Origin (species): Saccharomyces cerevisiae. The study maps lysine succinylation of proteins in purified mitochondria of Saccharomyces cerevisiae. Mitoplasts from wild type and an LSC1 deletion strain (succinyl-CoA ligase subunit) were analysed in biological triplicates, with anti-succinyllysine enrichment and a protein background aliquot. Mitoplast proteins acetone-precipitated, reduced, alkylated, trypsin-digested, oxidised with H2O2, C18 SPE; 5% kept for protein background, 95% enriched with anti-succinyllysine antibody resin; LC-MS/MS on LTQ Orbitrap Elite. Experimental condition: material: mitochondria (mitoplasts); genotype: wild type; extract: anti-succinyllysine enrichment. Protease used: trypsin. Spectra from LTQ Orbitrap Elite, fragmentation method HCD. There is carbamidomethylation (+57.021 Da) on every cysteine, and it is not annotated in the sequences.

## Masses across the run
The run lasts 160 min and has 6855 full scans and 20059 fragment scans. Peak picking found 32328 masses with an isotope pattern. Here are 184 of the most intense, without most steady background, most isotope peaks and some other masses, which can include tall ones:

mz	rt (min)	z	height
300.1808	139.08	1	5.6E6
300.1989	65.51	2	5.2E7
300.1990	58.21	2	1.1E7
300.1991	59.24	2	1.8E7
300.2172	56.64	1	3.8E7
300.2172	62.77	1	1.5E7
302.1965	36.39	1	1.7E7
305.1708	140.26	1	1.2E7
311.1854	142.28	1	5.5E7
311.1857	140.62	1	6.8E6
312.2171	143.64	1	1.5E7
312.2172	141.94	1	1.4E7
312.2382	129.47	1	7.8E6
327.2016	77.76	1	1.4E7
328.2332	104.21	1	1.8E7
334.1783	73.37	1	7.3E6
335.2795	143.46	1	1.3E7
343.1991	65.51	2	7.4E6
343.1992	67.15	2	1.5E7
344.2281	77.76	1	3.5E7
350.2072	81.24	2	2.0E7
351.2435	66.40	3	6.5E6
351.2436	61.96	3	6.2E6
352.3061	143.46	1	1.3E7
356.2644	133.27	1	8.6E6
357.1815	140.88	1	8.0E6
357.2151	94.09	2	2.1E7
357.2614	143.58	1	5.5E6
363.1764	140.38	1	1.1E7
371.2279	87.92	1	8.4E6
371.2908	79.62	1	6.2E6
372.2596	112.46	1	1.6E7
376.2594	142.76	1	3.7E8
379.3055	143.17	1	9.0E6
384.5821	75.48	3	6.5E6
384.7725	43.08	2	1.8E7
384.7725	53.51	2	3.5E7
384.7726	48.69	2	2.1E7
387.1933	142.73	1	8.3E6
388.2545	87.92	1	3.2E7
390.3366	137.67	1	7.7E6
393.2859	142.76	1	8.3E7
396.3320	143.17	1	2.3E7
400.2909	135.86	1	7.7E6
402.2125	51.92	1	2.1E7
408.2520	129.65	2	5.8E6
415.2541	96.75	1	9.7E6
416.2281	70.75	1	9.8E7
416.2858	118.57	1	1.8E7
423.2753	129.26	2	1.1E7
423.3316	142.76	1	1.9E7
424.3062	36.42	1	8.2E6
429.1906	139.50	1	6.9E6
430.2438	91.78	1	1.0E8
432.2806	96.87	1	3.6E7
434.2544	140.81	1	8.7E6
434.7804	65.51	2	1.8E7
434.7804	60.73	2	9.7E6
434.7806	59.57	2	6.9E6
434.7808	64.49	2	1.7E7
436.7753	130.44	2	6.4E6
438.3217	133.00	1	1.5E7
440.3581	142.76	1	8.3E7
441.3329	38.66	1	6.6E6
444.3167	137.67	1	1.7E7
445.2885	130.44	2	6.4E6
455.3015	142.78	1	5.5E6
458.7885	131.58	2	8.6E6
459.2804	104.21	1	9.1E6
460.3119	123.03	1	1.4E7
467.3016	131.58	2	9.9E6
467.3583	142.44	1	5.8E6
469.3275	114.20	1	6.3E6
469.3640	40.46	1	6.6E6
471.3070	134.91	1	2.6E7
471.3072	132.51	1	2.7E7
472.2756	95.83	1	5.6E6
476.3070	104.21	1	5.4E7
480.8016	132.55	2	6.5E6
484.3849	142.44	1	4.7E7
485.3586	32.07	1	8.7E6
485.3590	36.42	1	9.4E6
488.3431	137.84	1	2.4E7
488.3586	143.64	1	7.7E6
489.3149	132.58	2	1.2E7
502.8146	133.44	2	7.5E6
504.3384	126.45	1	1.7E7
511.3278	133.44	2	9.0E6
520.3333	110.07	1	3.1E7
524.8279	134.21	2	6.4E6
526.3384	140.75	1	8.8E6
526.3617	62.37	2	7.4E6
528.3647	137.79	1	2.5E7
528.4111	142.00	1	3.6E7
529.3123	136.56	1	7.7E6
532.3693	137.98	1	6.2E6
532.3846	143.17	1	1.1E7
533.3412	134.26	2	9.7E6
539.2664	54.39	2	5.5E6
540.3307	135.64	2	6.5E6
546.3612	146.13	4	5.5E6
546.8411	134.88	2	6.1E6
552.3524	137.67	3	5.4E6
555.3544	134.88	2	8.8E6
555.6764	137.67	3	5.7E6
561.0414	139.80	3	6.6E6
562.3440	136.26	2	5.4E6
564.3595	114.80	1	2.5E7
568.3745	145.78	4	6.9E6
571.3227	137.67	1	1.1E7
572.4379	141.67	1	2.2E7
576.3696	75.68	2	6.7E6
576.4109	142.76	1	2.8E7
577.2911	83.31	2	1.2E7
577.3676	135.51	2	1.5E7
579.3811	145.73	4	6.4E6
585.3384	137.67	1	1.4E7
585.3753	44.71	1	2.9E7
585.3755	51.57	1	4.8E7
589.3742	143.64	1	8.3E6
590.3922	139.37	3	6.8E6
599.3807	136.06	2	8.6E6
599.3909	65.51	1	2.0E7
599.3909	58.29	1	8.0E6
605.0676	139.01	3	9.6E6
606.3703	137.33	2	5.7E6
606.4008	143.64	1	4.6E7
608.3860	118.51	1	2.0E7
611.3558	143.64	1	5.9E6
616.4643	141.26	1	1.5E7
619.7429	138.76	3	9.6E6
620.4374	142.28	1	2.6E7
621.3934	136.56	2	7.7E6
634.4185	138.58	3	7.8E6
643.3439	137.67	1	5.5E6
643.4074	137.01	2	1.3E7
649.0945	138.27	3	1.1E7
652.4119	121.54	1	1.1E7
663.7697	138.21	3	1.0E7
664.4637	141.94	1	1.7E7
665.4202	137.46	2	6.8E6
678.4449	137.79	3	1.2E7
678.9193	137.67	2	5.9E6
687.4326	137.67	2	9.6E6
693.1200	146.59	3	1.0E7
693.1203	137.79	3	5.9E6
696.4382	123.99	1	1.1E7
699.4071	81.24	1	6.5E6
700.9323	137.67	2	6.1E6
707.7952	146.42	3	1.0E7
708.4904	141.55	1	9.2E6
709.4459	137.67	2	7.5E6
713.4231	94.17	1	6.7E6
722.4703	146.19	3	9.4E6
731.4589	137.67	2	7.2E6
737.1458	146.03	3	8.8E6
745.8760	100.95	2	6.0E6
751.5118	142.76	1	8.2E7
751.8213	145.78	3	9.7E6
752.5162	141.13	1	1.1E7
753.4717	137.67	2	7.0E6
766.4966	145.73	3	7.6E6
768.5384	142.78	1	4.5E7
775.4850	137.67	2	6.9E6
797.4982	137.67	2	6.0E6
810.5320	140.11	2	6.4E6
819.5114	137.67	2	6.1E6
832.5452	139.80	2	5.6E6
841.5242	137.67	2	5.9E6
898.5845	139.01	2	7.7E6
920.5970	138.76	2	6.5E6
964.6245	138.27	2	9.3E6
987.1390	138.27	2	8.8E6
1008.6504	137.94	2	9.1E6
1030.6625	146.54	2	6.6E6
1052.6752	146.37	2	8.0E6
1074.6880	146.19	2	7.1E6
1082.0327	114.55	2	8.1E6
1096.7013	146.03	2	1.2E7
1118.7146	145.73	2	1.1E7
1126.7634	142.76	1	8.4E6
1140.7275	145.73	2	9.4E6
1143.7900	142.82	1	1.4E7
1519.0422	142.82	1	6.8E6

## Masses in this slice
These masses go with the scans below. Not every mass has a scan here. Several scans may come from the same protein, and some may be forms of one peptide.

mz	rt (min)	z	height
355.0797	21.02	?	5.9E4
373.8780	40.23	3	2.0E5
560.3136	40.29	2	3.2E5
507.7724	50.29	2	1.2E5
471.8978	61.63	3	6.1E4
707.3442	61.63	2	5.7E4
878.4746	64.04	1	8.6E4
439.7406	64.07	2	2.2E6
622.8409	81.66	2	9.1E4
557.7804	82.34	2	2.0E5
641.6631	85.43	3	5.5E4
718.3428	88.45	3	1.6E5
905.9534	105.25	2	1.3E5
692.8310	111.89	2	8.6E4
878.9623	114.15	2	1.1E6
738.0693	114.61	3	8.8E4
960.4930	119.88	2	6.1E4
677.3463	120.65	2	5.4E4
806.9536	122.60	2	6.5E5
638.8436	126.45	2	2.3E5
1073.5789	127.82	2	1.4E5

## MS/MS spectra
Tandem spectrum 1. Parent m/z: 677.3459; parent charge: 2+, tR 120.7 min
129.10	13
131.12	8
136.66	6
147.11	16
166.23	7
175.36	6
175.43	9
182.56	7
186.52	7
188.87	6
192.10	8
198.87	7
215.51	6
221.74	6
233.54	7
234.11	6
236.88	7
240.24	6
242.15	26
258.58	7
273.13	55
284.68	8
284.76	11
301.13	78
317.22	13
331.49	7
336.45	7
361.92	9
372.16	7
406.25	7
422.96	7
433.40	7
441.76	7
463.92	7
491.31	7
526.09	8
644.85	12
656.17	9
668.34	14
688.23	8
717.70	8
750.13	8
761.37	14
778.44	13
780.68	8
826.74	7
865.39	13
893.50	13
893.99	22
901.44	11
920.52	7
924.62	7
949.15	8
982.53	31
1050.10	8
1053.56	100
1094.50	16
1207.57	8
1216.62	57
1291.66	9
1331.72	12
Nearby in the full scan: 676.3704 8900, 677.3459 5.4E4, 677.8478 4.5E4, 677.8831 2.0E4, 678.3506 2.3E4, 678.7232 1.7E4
Fragment ions:
147.11 → y1+ +K
317.22 → y3+ +GL
982.53 → y8+
1053.56 → y9+ +A
1216.62 → y10+ +Y
301.13 → b2+ +HY
372.16 → b3+ +A
761.37 → b6+ +FEL
1094.50 → b9+ +FEG
1207.57 → b10+ +L
129.10 → y1-H2O+
273.13 → a2+
668.34 → p-H2O++
Ranked matches:
* HYAFELFEGLK	99%
From: Branched-chain-amino-acid aminotransferase, mitochondrial (BAT1, P38891)

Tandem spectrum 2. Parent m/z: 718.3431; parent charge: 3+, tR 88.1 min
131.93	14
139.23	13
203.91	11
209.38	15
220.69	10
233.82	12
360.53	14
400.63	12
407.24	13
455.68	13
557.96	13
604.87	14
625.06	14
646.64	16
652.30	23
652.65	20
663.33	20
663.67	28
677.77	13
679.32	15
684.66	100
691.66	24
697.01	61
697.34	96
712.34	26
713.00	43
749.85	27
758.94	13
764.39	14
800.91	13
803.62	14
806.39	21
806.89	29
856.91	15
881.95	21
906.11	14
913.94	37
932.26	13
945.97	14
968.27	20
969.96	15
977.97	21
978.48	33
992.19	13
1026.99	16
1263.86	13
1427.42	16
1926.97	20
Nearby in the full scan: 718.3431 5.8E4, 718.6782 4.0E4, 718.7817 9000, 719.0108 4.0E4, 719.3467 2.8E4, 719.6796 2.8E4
Fragment ions:
749.85 → y11++
806.39 → y12++ +I
856.91 → y13++ +T
913.94 → y14++ +N
977.97 → y15++ +Q
684.66 → y16+++ +P
945.97 → y15-CH4SO++
697.01 → p-CH4SO+++
712.34 → p-H2O+++
697.34 → p-CH4SO+++ 13C
806.89 → y12++ 13C
978.48 → y15++ 13C
Ranked matches:
* TPQNTITM[Oxidation]FRPDK[Succinyl]NM[Oxidation]AR	90%
From: Branched-chain-amino-acid aminotransferase, mitochondrial (BAT1, P38891)

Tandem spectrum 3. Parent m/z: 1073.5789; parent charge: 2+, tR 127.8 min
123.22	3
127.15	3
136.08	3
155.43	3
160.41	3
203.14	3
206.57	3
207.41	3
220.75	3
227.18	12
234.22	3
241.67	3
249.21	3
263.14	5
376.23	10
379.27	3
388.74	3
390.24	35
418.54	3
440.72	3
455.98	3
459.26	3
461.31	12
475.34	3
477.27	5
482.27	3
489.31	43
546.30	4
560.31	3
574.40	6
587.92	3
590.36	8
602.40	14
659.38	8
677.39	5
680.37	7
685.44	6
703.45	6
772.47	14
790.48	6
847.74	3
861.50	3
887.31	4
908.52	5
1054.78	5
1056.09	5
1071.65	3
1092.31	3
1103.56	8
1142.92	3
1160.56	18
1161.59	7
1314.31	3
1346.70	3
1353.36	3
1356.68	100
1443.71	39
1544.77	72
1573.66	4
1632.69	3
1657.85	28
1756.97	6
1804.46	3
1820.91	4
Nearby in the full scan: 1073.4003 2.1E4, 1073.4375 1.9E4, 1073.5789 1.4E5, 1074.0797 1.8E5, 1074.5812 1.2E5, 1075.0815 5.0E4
Fragment ions:
680.37 → y5+
1160.56 → y9+
1356.68 → y11+ +PV
1443.71 → y12+ +S
1544.77 → y13+ +T
1657.85 → y14+ +I
227.18 → b2+ +LL
390.24 → b3+ +Y
489.31 → b4+ +V
602.40 → b5+ +I
703.45 → b6+ +T
790.48 → b7+ +S
685.44 → b6-H2O+
772.47 → b7-H2O+
461.31 → a4+
574.40 → a5+
263.14 → YV internal
376.23 → LYV internal
477.27 → YVIT internal
136.08 → Imm-Y
Ranked matches:
* LLYVITSPVGPYYKTGFK[Succinyl]	25%
* LLYVITSPVGPYYK[Succinyl]TGFK	10%
These differ only in where the modification sits.
From: Branched-chain-amino-acid aminotransferase, mitochondrial (BAT1, P38891), if the peptide is right

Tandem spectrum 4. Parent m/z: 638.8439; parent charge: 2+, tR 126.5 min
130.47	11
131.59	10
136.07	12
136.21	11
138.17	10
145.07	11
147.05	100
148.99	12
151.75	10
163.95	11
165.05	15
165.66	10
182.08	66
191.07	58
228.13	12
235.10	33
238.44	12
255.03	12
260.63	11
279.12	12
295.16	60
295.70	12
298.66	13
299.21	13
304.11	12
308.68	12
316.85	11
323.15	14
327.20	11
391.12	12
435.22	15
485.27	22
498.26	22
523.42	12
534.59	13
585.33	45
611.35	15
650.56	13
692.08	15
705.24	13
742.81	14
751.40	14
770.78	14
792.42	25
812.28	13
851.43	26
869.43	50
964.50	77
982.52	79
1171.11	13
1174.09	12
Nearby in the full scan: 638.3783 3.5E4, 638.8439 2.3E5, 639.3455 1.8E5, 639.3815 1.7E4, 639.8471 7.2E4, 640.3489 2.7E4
Fragment ions:
182.08 → y1+ +Y
295.16 → y2+ +L
792.42 → y7+
228.13 → b3+ +GLG
485.27 → b6+ +VGT
869.43 → b10+
982.52 → b11+ +L
851.43 → b10-H2O+
964.50 → b11-H2O+
498.26 → PSEAL internal
136.07 → Imm-Y
Ranked matches:
* GLGVGTPSEALLY	90%
From: Branched-chain-amino-acid aminotransferase, mitochondrial (BAT1, P38891)

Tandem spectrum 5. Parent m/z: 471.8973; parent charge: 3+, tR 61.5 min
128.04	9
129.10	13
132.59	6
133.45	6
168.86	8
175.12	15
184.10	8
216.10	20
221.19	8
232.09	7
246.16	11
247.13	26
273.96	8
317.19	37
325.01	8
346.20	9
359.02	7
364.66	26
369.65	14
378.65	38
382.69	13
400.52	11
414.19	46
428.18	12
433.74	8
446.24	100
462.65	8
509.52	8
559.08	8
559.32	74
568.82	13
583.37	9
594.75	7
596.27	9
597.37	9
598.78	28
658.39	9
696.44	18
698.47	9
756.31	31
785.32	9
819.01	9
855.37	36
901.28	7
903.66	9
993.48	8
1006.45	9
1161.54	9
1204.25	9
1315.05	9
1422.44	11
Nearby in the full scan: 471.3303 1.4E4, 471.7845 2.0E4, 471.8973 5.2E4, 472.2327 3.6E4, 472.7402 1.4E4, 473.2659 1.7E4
Fragment ions:
175.12 → y1+ +R
246.16 → y2+ +A
317.19 → y3+ +A
446.24 → y4+ +E
559.32 → y5+ +L
658.39 → y6+ +V
596.27 → b4+
756.31 → b5+ +C
378.65 → b5++
855.37 → b6+ +V
428.18 → b6++
369.65 → b5-H2O++
Ranked matches:
* TEHK[Succinyl]CVLEAAR	99%
From: Cysteine desulfurase, mitochondrial (NFS1, P25374)

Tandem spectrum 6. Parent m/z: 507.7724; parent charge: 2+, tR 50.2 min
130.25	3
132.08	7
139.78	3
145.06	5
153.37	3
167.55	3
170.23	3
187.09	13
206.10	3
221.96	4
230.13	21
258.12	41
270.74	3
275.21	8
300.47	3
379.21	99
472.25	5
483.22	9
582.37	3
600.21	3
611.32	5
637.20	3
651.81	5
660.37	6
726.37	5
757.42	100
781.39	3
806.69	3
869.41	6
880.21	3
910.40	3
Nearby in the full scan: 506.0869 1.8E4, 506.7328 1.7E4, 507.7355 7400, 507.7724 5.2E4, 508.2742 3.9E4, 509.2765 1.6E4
Fragment ions:
275.21 → y2+ +KK
660.37 → y7+
757.42 → y8+ +P
379.21 → y8++
472.25 → y9++ +W
258.12 → b2+ +AW
230.13 → a2+
483.22 → PGGVGD internal
Ranked matches:
* AWPGGVGDKK	90%
From: Branched-chain-amino-acid aminotransferase, mitochondrial (BAT1, P38891)

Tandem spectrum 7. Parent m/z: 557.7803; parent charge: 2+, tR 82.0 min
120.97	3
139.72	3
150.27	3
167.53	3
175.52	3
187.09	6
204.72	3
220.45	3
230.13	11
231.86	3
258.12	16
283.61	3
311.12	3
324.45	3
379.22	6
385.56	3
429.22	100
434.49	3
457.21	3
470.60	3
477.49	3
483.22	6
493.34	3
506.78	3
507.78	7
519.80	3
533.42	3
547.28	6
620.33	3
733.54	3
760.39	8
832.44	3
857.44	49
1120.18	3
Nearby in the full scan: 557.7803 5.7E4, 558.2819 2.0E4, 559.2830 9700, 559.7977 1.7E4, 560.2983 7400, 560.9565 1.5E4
Fragment ions:
547.28 → y4+
760.39 → y7+ +GGV
857.44 → y8+ +P
429.22 → y8++
258.12 → b2+ +AW
230.13 → a2+
483.22 → PGGVGD internal
Ranked matches:
* AWPGGVGDKK[Succinyl]	45%
* AWPGGVGDK[Succinyl]K	40%
These differ only in where the modification sits.
From: Branched-chain-amino-acid aminotransferase, mitochondrial (BAT1, P38891)

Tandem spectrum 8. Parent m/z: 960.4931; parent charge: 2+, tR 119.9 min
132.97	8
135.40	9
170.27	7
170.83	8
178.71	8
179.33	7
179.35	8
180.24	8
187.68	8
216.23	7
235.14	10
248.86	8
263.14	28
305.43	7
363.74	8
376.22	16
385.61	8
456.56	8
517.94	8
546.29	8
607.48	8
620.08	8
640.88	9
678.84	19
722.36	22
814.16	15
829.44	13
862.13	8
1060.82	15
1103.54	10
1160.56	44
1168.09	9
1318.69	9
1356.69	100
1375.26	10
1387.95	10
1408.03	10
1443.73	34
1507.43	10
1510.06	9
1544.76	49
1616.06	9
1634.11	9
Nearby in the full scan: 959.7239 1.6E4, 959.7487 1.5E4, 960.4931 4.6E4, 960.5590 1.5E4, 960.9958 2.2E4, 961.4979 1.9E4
Fragment ions:
1103.54 → y8+
1160.56 → y9+ +G
1356.69 → y11+ +PV
678.84 → y11++
1443.73 → y12+ +S
722.36 → y12++
1544.76 → y13+ +T
829.44 → y14++ +I
263.14 → b2+ +YV
376.22 → b3+ +I
546.29 → b5-H2O+
235.14 → a2+
Ranked matches:
* YVITSPVGPYYKTGFK[Succinyl]	35%
From: Branched-chain-amino-acid aminotransferase, mitochondrial (BAT1, P38891), if the peptide is right

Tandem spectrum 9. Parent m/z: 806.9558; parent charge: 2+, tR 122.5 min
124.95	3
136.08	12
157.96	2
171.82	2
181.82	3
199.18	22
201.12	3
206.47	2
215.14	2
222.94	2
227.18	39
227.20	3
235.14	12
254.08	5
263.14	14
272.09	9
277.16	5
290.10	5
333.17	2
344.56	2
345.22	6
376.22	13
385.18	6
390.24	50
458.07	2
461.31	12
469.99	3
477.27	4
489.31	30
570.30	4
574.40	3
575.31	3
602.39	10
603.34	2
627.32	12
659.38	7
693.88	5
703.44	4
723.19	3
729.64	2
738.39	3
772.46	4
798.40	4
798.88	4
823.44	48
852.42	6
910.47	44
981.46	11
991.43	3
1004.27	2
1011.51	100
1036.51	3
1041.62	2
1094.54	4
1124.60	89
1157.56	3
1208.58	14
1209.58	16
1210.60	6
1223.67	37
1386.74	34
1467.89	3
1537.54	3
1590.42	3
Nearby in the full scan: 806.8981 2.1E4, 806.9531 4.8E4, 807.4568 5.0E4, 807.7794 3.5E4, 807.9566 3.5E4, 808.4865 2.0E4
Fragment ions:
570.30 → y4+
627.32 → y5+ +G
823.44 → y7+ +PV
910.47 → y8+ +S
1011.51 → y9+ +T
1124.60 → y10+ +I
1223.67 → y11+ +V
1386.74 → y12+ +Y
693.88 → y12++
227.18 → b2+ +LL
390.24 → b3+ +Y
489.31 → b4+ +V
602.39 → b5+ +I
703.44 → b6+ +T
603.34 → y11-H2O++
772.46 → b7-H2O+
199.18 → a2+
461.31 → a4+
215.14 → IT internal
235.14 → YV-CO internal
263.14 → YV internal
277.16 → LY internal
376.22 → LYV internal
477.27 → YVIT internal
136.08 → Imm-Y
Ranked matches:
* LLYVITSPVGPYYK	99%
From: Branched-chain-amino-acid aminotransferase, mitochondrial (BAT1, P38891)

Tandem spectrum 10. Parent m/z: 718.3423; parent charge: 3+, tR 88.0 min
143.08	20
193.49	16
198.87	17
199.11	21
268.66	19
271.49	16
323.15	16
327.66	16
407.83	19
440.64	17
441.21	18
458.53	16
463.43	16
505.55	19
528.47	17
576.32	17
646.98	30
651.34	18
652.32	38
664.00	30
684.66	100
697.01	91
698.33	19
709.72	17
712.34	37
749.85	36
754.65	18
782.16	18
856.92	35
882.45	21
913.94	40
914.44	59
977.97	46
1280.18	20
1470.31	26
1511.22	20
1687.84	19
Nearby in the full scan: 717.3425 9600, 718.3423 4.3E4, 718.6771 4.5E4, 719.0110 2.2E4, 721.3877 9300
The same precursor as scan 2 and at about the same time. Shared peaks include scan 2's y11++, y13++, y14++, y15++ and y16+++.
Fragment ions:
749.85 → y11++
856.92 → y13++ +TI
913.94 → y14++ +N
977.97 → y15++ +Q
684.66 → y16+++ +P
199.11 → b2+ +TP
441.21 → b4+ +QN
652.32 → b11++
697.01 → p-CH4SO+++
712.34 → p-H2O+++
914.44 → y14++ 13C
Ranked matches:
* TPQNTITM[Oxidation]FRPDK[Succinyl]NM[Oxidation]AR	90%
From: Branched-chain-amino-acid aminotransferase, mitochondrial (BAT1, P38891)

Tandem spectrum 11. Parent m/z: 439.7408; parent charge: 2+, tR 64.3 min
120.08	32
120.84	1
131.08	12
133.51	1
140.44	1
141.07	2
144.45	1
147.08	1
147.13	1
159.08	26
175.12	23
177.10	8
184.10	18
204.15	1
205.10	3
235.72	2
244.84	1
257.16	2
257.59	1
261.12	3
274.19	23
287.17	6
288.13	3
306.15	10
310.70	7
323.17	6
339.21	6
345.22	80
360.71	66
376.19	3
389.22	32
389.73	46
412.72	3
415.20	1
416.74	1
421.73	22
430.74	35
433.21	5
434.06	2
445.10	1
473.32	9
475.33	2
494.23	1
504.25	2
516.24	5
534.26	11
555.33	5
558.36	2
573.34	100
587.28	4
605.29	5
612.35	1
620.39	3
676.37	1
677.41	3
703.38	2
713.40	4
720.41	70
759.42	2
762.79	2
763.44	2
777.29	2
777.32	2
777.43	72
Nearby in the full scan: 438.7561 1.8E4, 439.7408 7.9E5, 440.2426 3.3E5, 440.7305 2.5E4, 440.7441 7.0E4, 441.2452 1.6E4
Fragment ions:
175.12 → y1+ +R
274.19 → y2+ +V
345.22 → y3+ +A
573.34 → y4+ +K[Succinyl]
287.17 → y4++
720.41 → y5+ +F
360.71 → y5++
777.43 → y6+ +G
389.22 → y6++
159.08 → b2+ +TG
306.15 → b3+ +F
534.26 → b4+ +K[Succinyl]
605.29 → b5+ +A
257.16 → y2-NH3+
555.33 → y4-H2O+
703.38 → y5-NH3+
141.07 → b2-H2O+
288.13 → b3-H2O+
516.24 → b4-H2O+
587.28 → b5-H2O+
131.08 → a2+
430.74 → p-H2O++
177.10 → GF-CO internal
205.10 → GF internal
376.19 → FK[Succinyl] internal
433.21 → GFK[Succinyl] internal
504.25 → GFK[Succinyl]A internal
120.08 → Imm-F
Ranked matches:
* TGFK[Succinyl]AVR	99%
From: Branched-chain-amino-acid aminotransferase, mitochondrial (BAT1, P38891) (or a close relative)

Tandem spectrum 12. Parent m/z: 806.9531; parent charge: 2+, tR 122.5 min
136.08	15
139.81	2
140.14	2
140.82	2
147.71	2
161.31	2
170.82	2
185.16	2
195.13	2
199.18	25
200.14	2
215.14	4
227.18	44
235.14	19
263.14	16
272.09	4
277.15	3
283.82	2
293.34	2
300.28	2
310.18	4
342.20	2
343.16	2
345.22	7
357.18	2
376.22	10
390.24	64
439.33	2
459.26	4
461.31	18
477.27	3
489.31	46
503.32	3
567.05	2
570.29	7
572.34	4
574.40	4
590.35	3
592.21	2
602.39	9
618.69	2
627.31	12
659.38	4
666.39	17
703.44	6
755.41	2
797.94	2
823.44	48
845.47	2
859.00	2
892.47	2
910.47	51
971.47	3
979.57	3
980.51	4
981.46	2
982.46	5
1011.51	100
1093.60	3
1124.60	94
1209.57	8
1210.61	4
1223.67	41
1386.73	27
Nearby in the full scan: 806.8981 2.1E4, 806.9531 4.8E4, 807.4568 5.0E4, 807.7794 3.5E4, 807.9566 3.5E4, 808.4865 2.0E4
The same precursor as scan 9 and at about the same time. Recurring here: scan 9's y4+, y5+, y7+, y8+, y9+, y10+, y11+ and y12+.
Fragment ions:
310.18 → y2+ +YK
570.29 → y4+ +PY
627.31 → y5+ +G
823.44 → y7+ +PV
910.47 → y8+ +S
1011.51 → y9+ +T
1124.60 → y10+ +I
1223.67 → y11+ +V
1386.73 → y12+ +Y
227.18 → b2+ +LL
390.24 → b3+ +Y
489.31 → b4+ +V
602.39 → b5+ +I
703.44 → b6+ +T
199.18 → a2+
461.31 → a4+
574.40 → a5+
797.94 → p-H2O++
215.14 → IT internal
235.14 → YV-CO internal
263.14 → YV internal
277.15 → LY internal
376.22 → LYV internal
477.27 → YVIT internal
136.08 → Imm-Y
Ranked matches:
* LLYVITSPVGPYYK	99%
From: Branched-chain-amino-acid aminotransferase, mitochondrial (BAT1, P38891)

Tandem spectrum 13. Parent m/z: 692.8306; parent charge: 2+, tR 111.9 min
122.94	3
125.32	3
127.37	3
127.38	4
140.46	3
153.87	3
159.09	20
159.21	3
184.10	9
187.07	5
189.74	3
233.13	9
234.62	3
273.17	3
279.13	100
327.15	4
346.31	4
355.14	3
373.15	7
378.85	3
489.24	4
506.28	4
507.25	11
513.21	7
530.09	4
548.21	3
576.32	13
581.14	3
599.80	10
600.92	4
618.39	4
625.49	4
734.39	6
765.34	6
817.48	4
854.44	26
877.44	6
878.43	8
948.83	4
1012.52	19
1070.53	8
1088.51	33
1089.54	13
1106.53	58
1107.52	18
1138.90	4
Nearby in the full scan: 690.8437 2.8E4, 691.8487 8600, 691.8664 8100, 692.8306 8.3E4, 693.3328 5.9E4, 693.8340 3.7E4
Fragment ions:
279.13 → y2+ +PY
507.25 → y3+ +K[Succinyl]
854.44 → y6+ +PHI
1012.52 → y8+ +GT
599.80 → y9++ +W
187.07 → b2+ +EG
373.15 → b3+ +W
765.34 → b7+
878.43 → b8+ +I
1106.53 → b9+ +K[Succinyl]
355.14 → b3-H2O+
513.21 → b5-H2O+
1088.51 → b9-H2O+
576.32 → PHIK[Succinyl] internal
159.09 → Imm-W
Ranked matches:
* EGWGTPHIK[Succinyl]PY	90%
From: Branched-chain-amino-acid aminotransferase, mitochondrial (BAT1, P38891)

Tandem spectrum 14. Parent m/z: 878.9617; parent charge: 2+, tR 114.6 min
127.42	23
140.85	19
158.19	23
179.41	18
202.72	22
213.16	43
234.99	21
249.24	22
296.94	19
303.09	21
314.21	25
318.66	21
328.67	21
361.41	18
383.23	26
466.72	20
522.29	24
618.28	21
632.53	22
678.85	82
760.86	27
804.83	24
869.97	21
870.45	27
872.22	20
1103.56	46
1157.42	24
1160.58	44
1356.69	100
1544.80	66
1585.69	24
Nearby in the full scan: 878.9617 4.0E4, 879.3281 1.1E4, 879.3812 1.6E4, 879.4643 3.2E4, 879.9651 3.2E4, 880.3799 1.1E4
Fragment ions:
1103.56 → y8+
1160.58 → y9+ +G
1356.69 → y11+ +PV
678.85 → y11++
213.16 → b2+ +VI
314.21 → b3+ +T
383.23 → b4-H2O+
869.97 → p-H2O++
870.45 → p-NH3++
Ranked matches:
* VITSPVGPYYK[Succinyl]TGFK	30%
* VITSPVGPYYKTGFK[Succinyl]	10%
These differ only in where the modification sits.
From: Branched-chain-amino-acid aminotransferase, mitochondrial (BAT1, P38891), if the peptide is right

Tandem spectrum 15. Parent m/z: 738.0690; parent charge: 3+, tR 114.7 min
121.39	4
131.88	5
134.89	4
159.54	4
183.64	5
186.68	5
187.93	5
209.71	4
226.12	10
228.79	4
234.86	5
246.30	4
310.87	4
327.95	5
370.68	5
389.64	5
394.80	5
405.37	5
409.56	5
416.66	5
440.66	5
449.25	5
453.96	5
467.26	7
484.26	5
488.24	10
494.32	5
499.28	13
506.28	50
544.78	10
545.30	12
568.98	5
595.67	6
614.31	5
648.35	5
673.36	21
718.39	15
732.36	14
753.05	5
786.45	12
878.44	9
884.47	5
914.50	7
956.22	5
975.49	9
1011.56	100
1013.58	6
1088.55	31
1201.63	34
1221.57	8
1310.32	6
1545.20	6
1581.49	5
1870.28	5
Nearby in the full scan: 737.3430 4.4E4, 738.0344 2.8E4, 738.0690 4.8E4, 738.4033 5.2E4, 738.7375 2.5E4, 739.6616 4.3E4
Fragment ions:
545.30 → y4+
673.36 → y5+ +Q
786.45 → y6+ +L
914.50 → y7+ +Q
1011.56 → y8+ +P
506.28 → y8++
718.39 → b7+
488.24 → b9++ +PC
1088.55 → b10+ +I
544.78 → b10++
1201.63 → b11+ +L
467.26 → b5-NH3+
226.12 → PQ internal
484.26 → PCIL internal
Ranked matches:
* KLGANYAPCILPQLQAAK[Succinyl]R	90%
From: Branched-chain-amino-acid aminotransferase, mitochondrial (BAT1, P38891)

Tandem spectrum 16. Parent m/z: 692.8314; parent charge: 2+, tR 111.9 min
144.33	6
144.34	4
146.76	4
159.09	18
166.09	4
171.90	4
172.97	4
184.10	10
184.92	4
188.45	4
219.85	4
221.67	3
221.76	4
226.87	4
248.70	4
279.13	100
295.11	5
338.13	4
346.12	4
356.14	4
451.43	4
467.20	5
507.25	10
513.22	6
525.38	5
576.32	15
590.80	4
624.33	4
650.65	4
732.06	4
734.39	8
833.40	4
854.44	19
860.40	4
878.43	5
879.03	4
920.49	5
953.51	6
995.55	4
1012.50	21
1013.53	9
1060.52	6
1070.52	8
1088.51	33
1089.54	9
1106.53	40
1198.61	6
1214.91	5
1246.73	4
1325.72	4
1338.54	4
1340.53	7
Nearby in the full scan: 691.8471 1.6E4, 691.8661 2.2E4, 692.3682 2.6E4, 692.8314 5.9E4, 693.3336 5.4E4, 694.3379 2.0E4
Same precursor as scan 13 and at about the same time. Shared peaks include scan 13's b8+, b9+, y2+, y3+, y6+ and y8+.
Fragment ions:
279.13 → y2+ +PY
507.25 → y3+ +K[Succinyl]
854.44 → y6+ +PHI
1012.50 → y8+ +GT
1198.61 → y9+ +W
878.43 → b8+
1106.53 → b9+ +K[Succinyl]
590.80 → y9-H2O++
513.22 → b5-H2O+
860.40 → b8-H2O+
1088.51 → b9-H2O+
159.09 → Imm-W
Ranked matches:
* EGWGTPHIK[Succinyl]PY	90%
From: Branched-chain-amino-acid aminotransferase, mitochondrial (BAT1, P38891)

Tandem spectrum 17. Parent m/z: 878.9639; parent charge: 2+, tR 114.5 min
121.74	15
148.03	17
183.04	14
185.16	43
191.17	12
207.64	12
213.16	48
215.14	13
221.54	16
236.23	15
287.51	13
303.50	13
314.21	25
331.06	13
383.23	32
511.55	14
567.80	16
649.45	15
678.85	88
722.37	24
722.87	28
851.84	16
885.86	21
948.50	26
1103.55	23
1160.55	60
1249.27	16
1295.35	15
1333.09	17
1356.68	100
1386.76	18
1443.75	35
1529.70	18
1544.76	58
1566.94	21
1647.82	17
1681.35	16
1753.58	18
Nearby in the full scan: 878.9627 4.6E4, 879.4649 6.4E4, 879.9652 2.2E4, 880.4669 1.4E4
Fragment ions:
1103.55 → y8+
1160.55 → y9+ +G
1356.68 → y11+ +PV
678.85 → y11++
722.37 → y12++ +S
1544.76 → y13+ +T
213.16 → b2+ +VI
314.21 → b3+ +T
383.23 → b4-H2O+
185.16 → a2+
215.14 → IT internal
722.87 → y12++ 13C
Ranked matches:
* VITSPVGPYYKTGFK[Succinyl]	25%
* VITSPVGPYYK[Succinyl]TGFK	10%
These differ only in where the modification sits.
From: Branched-chain-amino-acid aminotransferase, mitochondrial (BAT1, P38891), if the peptide is right

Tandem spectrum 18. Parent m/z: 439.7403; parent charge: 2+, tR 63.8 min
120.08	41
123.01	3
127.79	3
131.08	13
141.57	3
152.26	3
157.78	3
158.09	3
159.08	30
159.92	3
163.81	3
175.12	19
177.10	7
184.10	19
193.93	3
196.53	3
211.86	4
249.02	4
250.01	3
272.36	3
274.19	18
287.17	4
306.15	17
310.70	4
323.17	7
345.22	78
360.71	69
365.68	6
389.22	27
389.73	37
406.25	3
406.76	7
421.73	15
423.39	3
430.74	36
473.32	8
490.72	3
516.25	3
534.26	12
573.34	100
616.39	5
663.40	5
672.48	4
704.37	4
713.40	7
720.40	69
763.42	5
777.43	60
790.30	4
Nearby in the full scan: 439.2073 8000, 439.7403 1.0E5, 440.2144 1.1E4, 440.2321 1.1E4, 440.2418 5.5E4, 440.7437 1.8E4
The same precursor as scan 11 and at about the same time. Recurring here: scan 11's y2+, y3+, y4+, y4++, y5+, y5++, y6+ and y6++.
Fragment ions:
175.12 → y1+ +R
274.19 → y2+ +V
345.22 → y3+ +A
573.34 → y4+ +K[Succinyl]
287.17 → y4++
720.40 → y5+ +F
360.71 → y5++
777.43 → y6+ +G
389.22 → y6++
159.08 → b2+ +TG
306.15 → b3+ +F
534.26 → b4+ +K[Succinyl]
704.37 → b6+ +AV
158.09 → y1-NH3+
516.25 → b4-H2O+
131.08 → a2+
430.74 → p-H2O++
120.08 → Imm-F
Ranked matches:
* TGFK[Succinyl]AVR	99%
From: Branched-chain-amino-acid aminotransferase, mitochondrial (BAT1, P38891) (or a close relative)

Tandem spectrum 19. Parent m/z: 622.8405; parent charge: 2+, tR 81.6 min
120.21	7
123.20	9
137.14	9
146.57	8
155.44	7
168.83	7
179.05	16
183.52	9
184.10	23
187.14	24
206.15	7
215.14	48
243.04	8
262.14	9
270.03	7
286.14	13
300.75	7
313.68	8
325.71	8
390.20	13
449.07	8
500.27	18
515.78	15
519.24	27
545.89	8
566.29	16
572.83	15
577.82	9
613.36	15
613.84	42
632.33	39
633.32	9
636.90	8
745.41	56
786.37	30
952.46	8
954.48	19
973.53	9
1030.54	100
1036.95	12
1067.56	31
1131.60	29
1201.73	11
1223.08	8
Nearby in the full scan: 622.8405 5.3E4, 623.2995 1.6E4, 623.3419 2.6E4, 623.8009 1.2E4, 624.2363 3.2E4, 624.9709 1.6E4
Fragment ions:
262.14 → y2+ +DK
390.20 → y3+ +Q
519.24 → y4+ +E
632.33 → y5+ +I
745.41 → y6+ +L
973.53 → y7+ +K[Succinyl]
1030.54 → y8+ +G
515.78 → y8++
1131.60 → y9+ +T
566.29 → y9++
215.14 → b2+ +LT
500.27 → b4+ +GK[Succinyl]
613.36 → b5+ +L
187.14 → a2+
613.84 → p-H2O++
286.14 → GK[Succinyl] internal
Ranked matches:
* LTGK[Succinyl]LIEQDK	99%
From: Branched-chain-amino-acid aminotransferase, mitochondrial (BAT1, P38891)

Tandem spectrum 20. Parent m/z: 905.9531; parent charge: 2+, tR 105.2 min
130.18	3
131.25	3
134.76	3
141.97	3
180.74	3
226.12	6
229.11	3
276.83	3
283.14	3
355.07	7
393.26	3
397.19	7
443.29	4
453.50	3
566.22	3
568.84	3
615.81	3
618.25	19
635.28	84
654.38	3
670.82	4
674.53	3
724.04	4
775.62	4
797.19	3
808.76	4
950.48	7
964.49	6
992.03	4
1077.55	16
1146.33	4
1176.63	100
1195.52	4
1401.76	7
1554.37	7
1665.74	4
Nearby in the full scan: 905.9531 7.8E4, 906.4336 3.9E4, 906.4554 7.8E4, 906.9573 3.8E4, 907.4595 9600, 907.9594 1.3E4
Fragment ions:
635.28 → y6+
964.49 → b7+
1077.55 → b8+ +L
1176.63 → b9+ +V
1401.76 → b11+ +PQ
618.25 → y6-NH3+
226.12 → PQ internal
283.14 → PQG internal
397.19 → PQGN internal
Ranked matches:
* LIEQDK[Succinyl]HLVPQGNGY	40%
From: Branched-chain-amino-acid aminotransferase, mitochondrial (BAT1, P38891), if the peptide is right

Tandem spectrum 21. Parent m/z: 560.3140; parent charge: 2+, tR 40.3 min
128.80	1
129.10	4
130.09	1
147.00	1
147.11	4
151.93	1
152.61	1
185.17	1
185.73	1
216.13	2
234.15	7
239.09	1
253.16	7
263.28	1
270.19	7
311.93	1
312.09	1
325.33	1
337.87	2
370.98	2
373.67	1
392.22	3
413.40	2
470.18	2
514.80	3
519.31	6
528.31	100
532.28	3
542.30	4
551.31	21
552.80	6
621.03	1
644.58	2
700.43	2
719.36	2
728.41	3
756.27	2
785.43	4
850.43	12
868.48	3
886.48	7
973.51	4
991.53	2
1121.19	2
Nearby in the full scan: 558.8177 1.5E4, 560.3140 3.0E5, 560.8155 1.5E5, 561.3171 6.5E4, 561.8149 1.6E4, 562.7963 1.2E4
Fragment ions:
147.11 → y1+ +K
234.15 → y2+ +S
392.22 → y4+ +GT
850.43 → y8+
270.19 → b2+ +IR
728.41 → b6+
785.43 → b7+ +G
886.48 → b8+ +T
973.51 → b9+ +S
129.10 → y1-H2O+
130.09 → y1-NH3+
216.13 → y2-H2O+
253.16 → b2-NH3+
868.48 → b8-H2O+
528.31 → p-CH4SO++
551.31 → p-H2O++
Ranked matches:
* IRPTM[Oxidation]IGTSK	99%
From: Branched-chain-amino-acid aminotransferase, mitochondrial (BAT1, P38891)

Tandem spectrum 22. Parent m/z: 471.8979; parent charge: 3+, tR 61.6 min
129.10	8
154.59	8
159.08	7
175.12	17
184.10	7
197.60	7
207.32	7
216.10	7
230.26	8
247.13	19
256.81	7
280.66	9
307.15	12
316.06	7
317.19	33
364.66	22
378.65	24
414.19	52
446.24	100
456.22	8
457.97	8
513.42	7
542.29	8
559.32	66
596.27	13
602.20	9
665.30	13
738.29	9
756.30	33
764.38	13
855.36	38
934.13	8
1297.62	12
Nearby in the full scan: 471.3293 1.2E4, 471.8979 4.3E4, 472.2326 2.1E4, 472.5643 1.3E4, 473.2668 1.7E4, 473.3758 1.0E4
The same precursor as scan 5 and at about the same time. Recurring here: that scan's b4+, b5+, b5++, b6+, y1+, y3+, y4+ and y5+.
Fragment ions:
175.12 → y1+ +R
317.19 → y3+ +AA
446.24 → y4+ +E
559.32 → y5+ +L
596.27 → b4+
756.30 → b5+ +C
378.65 → b5++
855.36 → b6+ +V
542.29 → y5-NH3+
738.29 → b5-H2O+
Ranked matches:
* TEHK[Succinyl]CVLEAAR	99%
From: Cysteine desulfurase, mitochondrial (NFS1, P25374)

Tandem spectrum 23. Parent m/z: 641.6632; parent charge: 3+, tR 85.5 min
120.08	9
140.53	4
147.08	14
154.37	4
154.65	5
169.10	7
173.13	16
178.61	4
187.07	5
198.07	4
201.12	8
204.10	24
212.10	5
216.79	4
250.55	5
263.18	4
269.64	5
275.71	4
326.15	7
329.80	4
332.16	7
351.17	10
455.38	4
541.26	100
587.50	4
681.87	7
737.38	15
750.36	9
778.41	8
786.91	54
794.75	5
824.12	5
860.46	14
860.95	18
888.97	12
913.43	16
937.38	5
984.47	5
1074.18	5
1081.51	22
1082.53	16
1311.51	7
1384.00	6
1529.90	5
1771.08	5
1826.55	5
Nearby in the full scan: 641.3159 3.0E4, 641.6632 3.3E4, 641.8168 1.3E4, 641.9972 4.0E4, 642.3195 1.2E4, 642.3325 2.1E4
Fragment ions:
147.08 → y1+ +Q
204.10 → y2+ +G
351.17 → y3+ +F
212.10 → b2+ +NP
326.15 → b3+ +N
737.38 → b13++
786.91 → b14++ +V
860.46 → b15++ +F
888.97 → b16++ +G
187.07 → y2-NH3+
778.41 → b14-NH3++
120.08 → Imm-F
Ranked matches:
* NPNPSKPRPNEELVFGQ	90%
From: Branched-chain-amino-acid aminotransferase, mitochondrial (BAT1, P38891)

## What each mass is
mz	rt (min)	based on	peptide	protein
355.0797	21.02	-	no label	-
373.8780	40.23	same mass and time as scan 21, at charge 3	IRPTM[Oxidation]IGTSK	BAT1
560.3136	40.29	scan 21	IRPTM[Oxidation]IGTSK	BAT1
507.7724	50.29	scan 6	AWPGGVGDKK	BAT1
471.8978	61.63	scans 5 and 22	TEHK[Succinyl]CVLEAAR	NFS1
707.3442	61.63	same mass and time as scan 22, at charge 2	TEHK[Succinyl]CVLEAAR	NFS1
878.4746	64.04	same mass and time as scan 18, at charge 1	TGFK[Succinyl]AVR	BAT1 (or a close relative)
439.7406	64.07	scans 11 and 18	TGFK[Succinyl]AVR	BAT1 (or a close relative)
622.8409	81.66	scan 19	LTGK[Succinyl]LIEQDK	BAT1
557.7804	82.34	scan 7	AWPGGVGDKK[Succinyl] (site uncertain)	BAT1
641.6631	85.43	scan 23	NPNPSKPRPNEELVFGQ	BAT1
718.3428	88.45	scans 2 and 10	TPQNTITM[Oxidation]FRPDK[Succinyl]NM[Oxidation]AR	BAT1
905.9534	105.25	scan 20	LIEQDK[Succinyl]HLVPQGNGY (only a guess)	BAT1, if the peptide is right
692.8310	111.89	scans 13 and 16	EGWGTPHIK[Succinyl]PY	BAT1
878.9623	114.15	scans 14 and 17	VITSPVGPYYK[Succinyl]TGFK (only a guess)	BAT1, if the peptide is right
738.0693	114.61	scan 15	KLGANYAPCILPQLQAAK[Succinyl]R	BAT1
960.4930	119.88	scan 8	YVITSPVGPYYKTGFK[Succinyl] (only a guess)	BAT1, if the peptide is right
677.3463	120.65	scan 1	HYAFELFEGLK	BAT1
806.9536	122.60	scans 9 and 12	LLYVITSPVGPYYK	BAT1
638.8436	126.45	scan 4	GLGVGTPSEALLY	BAT1
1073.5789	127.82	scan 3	LLYVITSPVGPYYKTGFK[Succinyl] (only a guess)	BAT1, if the peptide is right

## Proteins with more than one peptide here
- Scans 1, 2, 4, 6, 7, 9, 10, 11, 12, 13, 15, 16, 18, 19, 21 and 23: 11 peptides of Branched-chain-amino-acid aminotransferase, mitochondrial (BAT1, P38891). These scans cover residues 33-49, 64-74, 87-97, 101-117, 138-147, 160-200 and 210-237 of its 393 residues. 1 of the peptides could also come from a close relative. Scans 3, 8, 14, 17 and 20 may belong here too.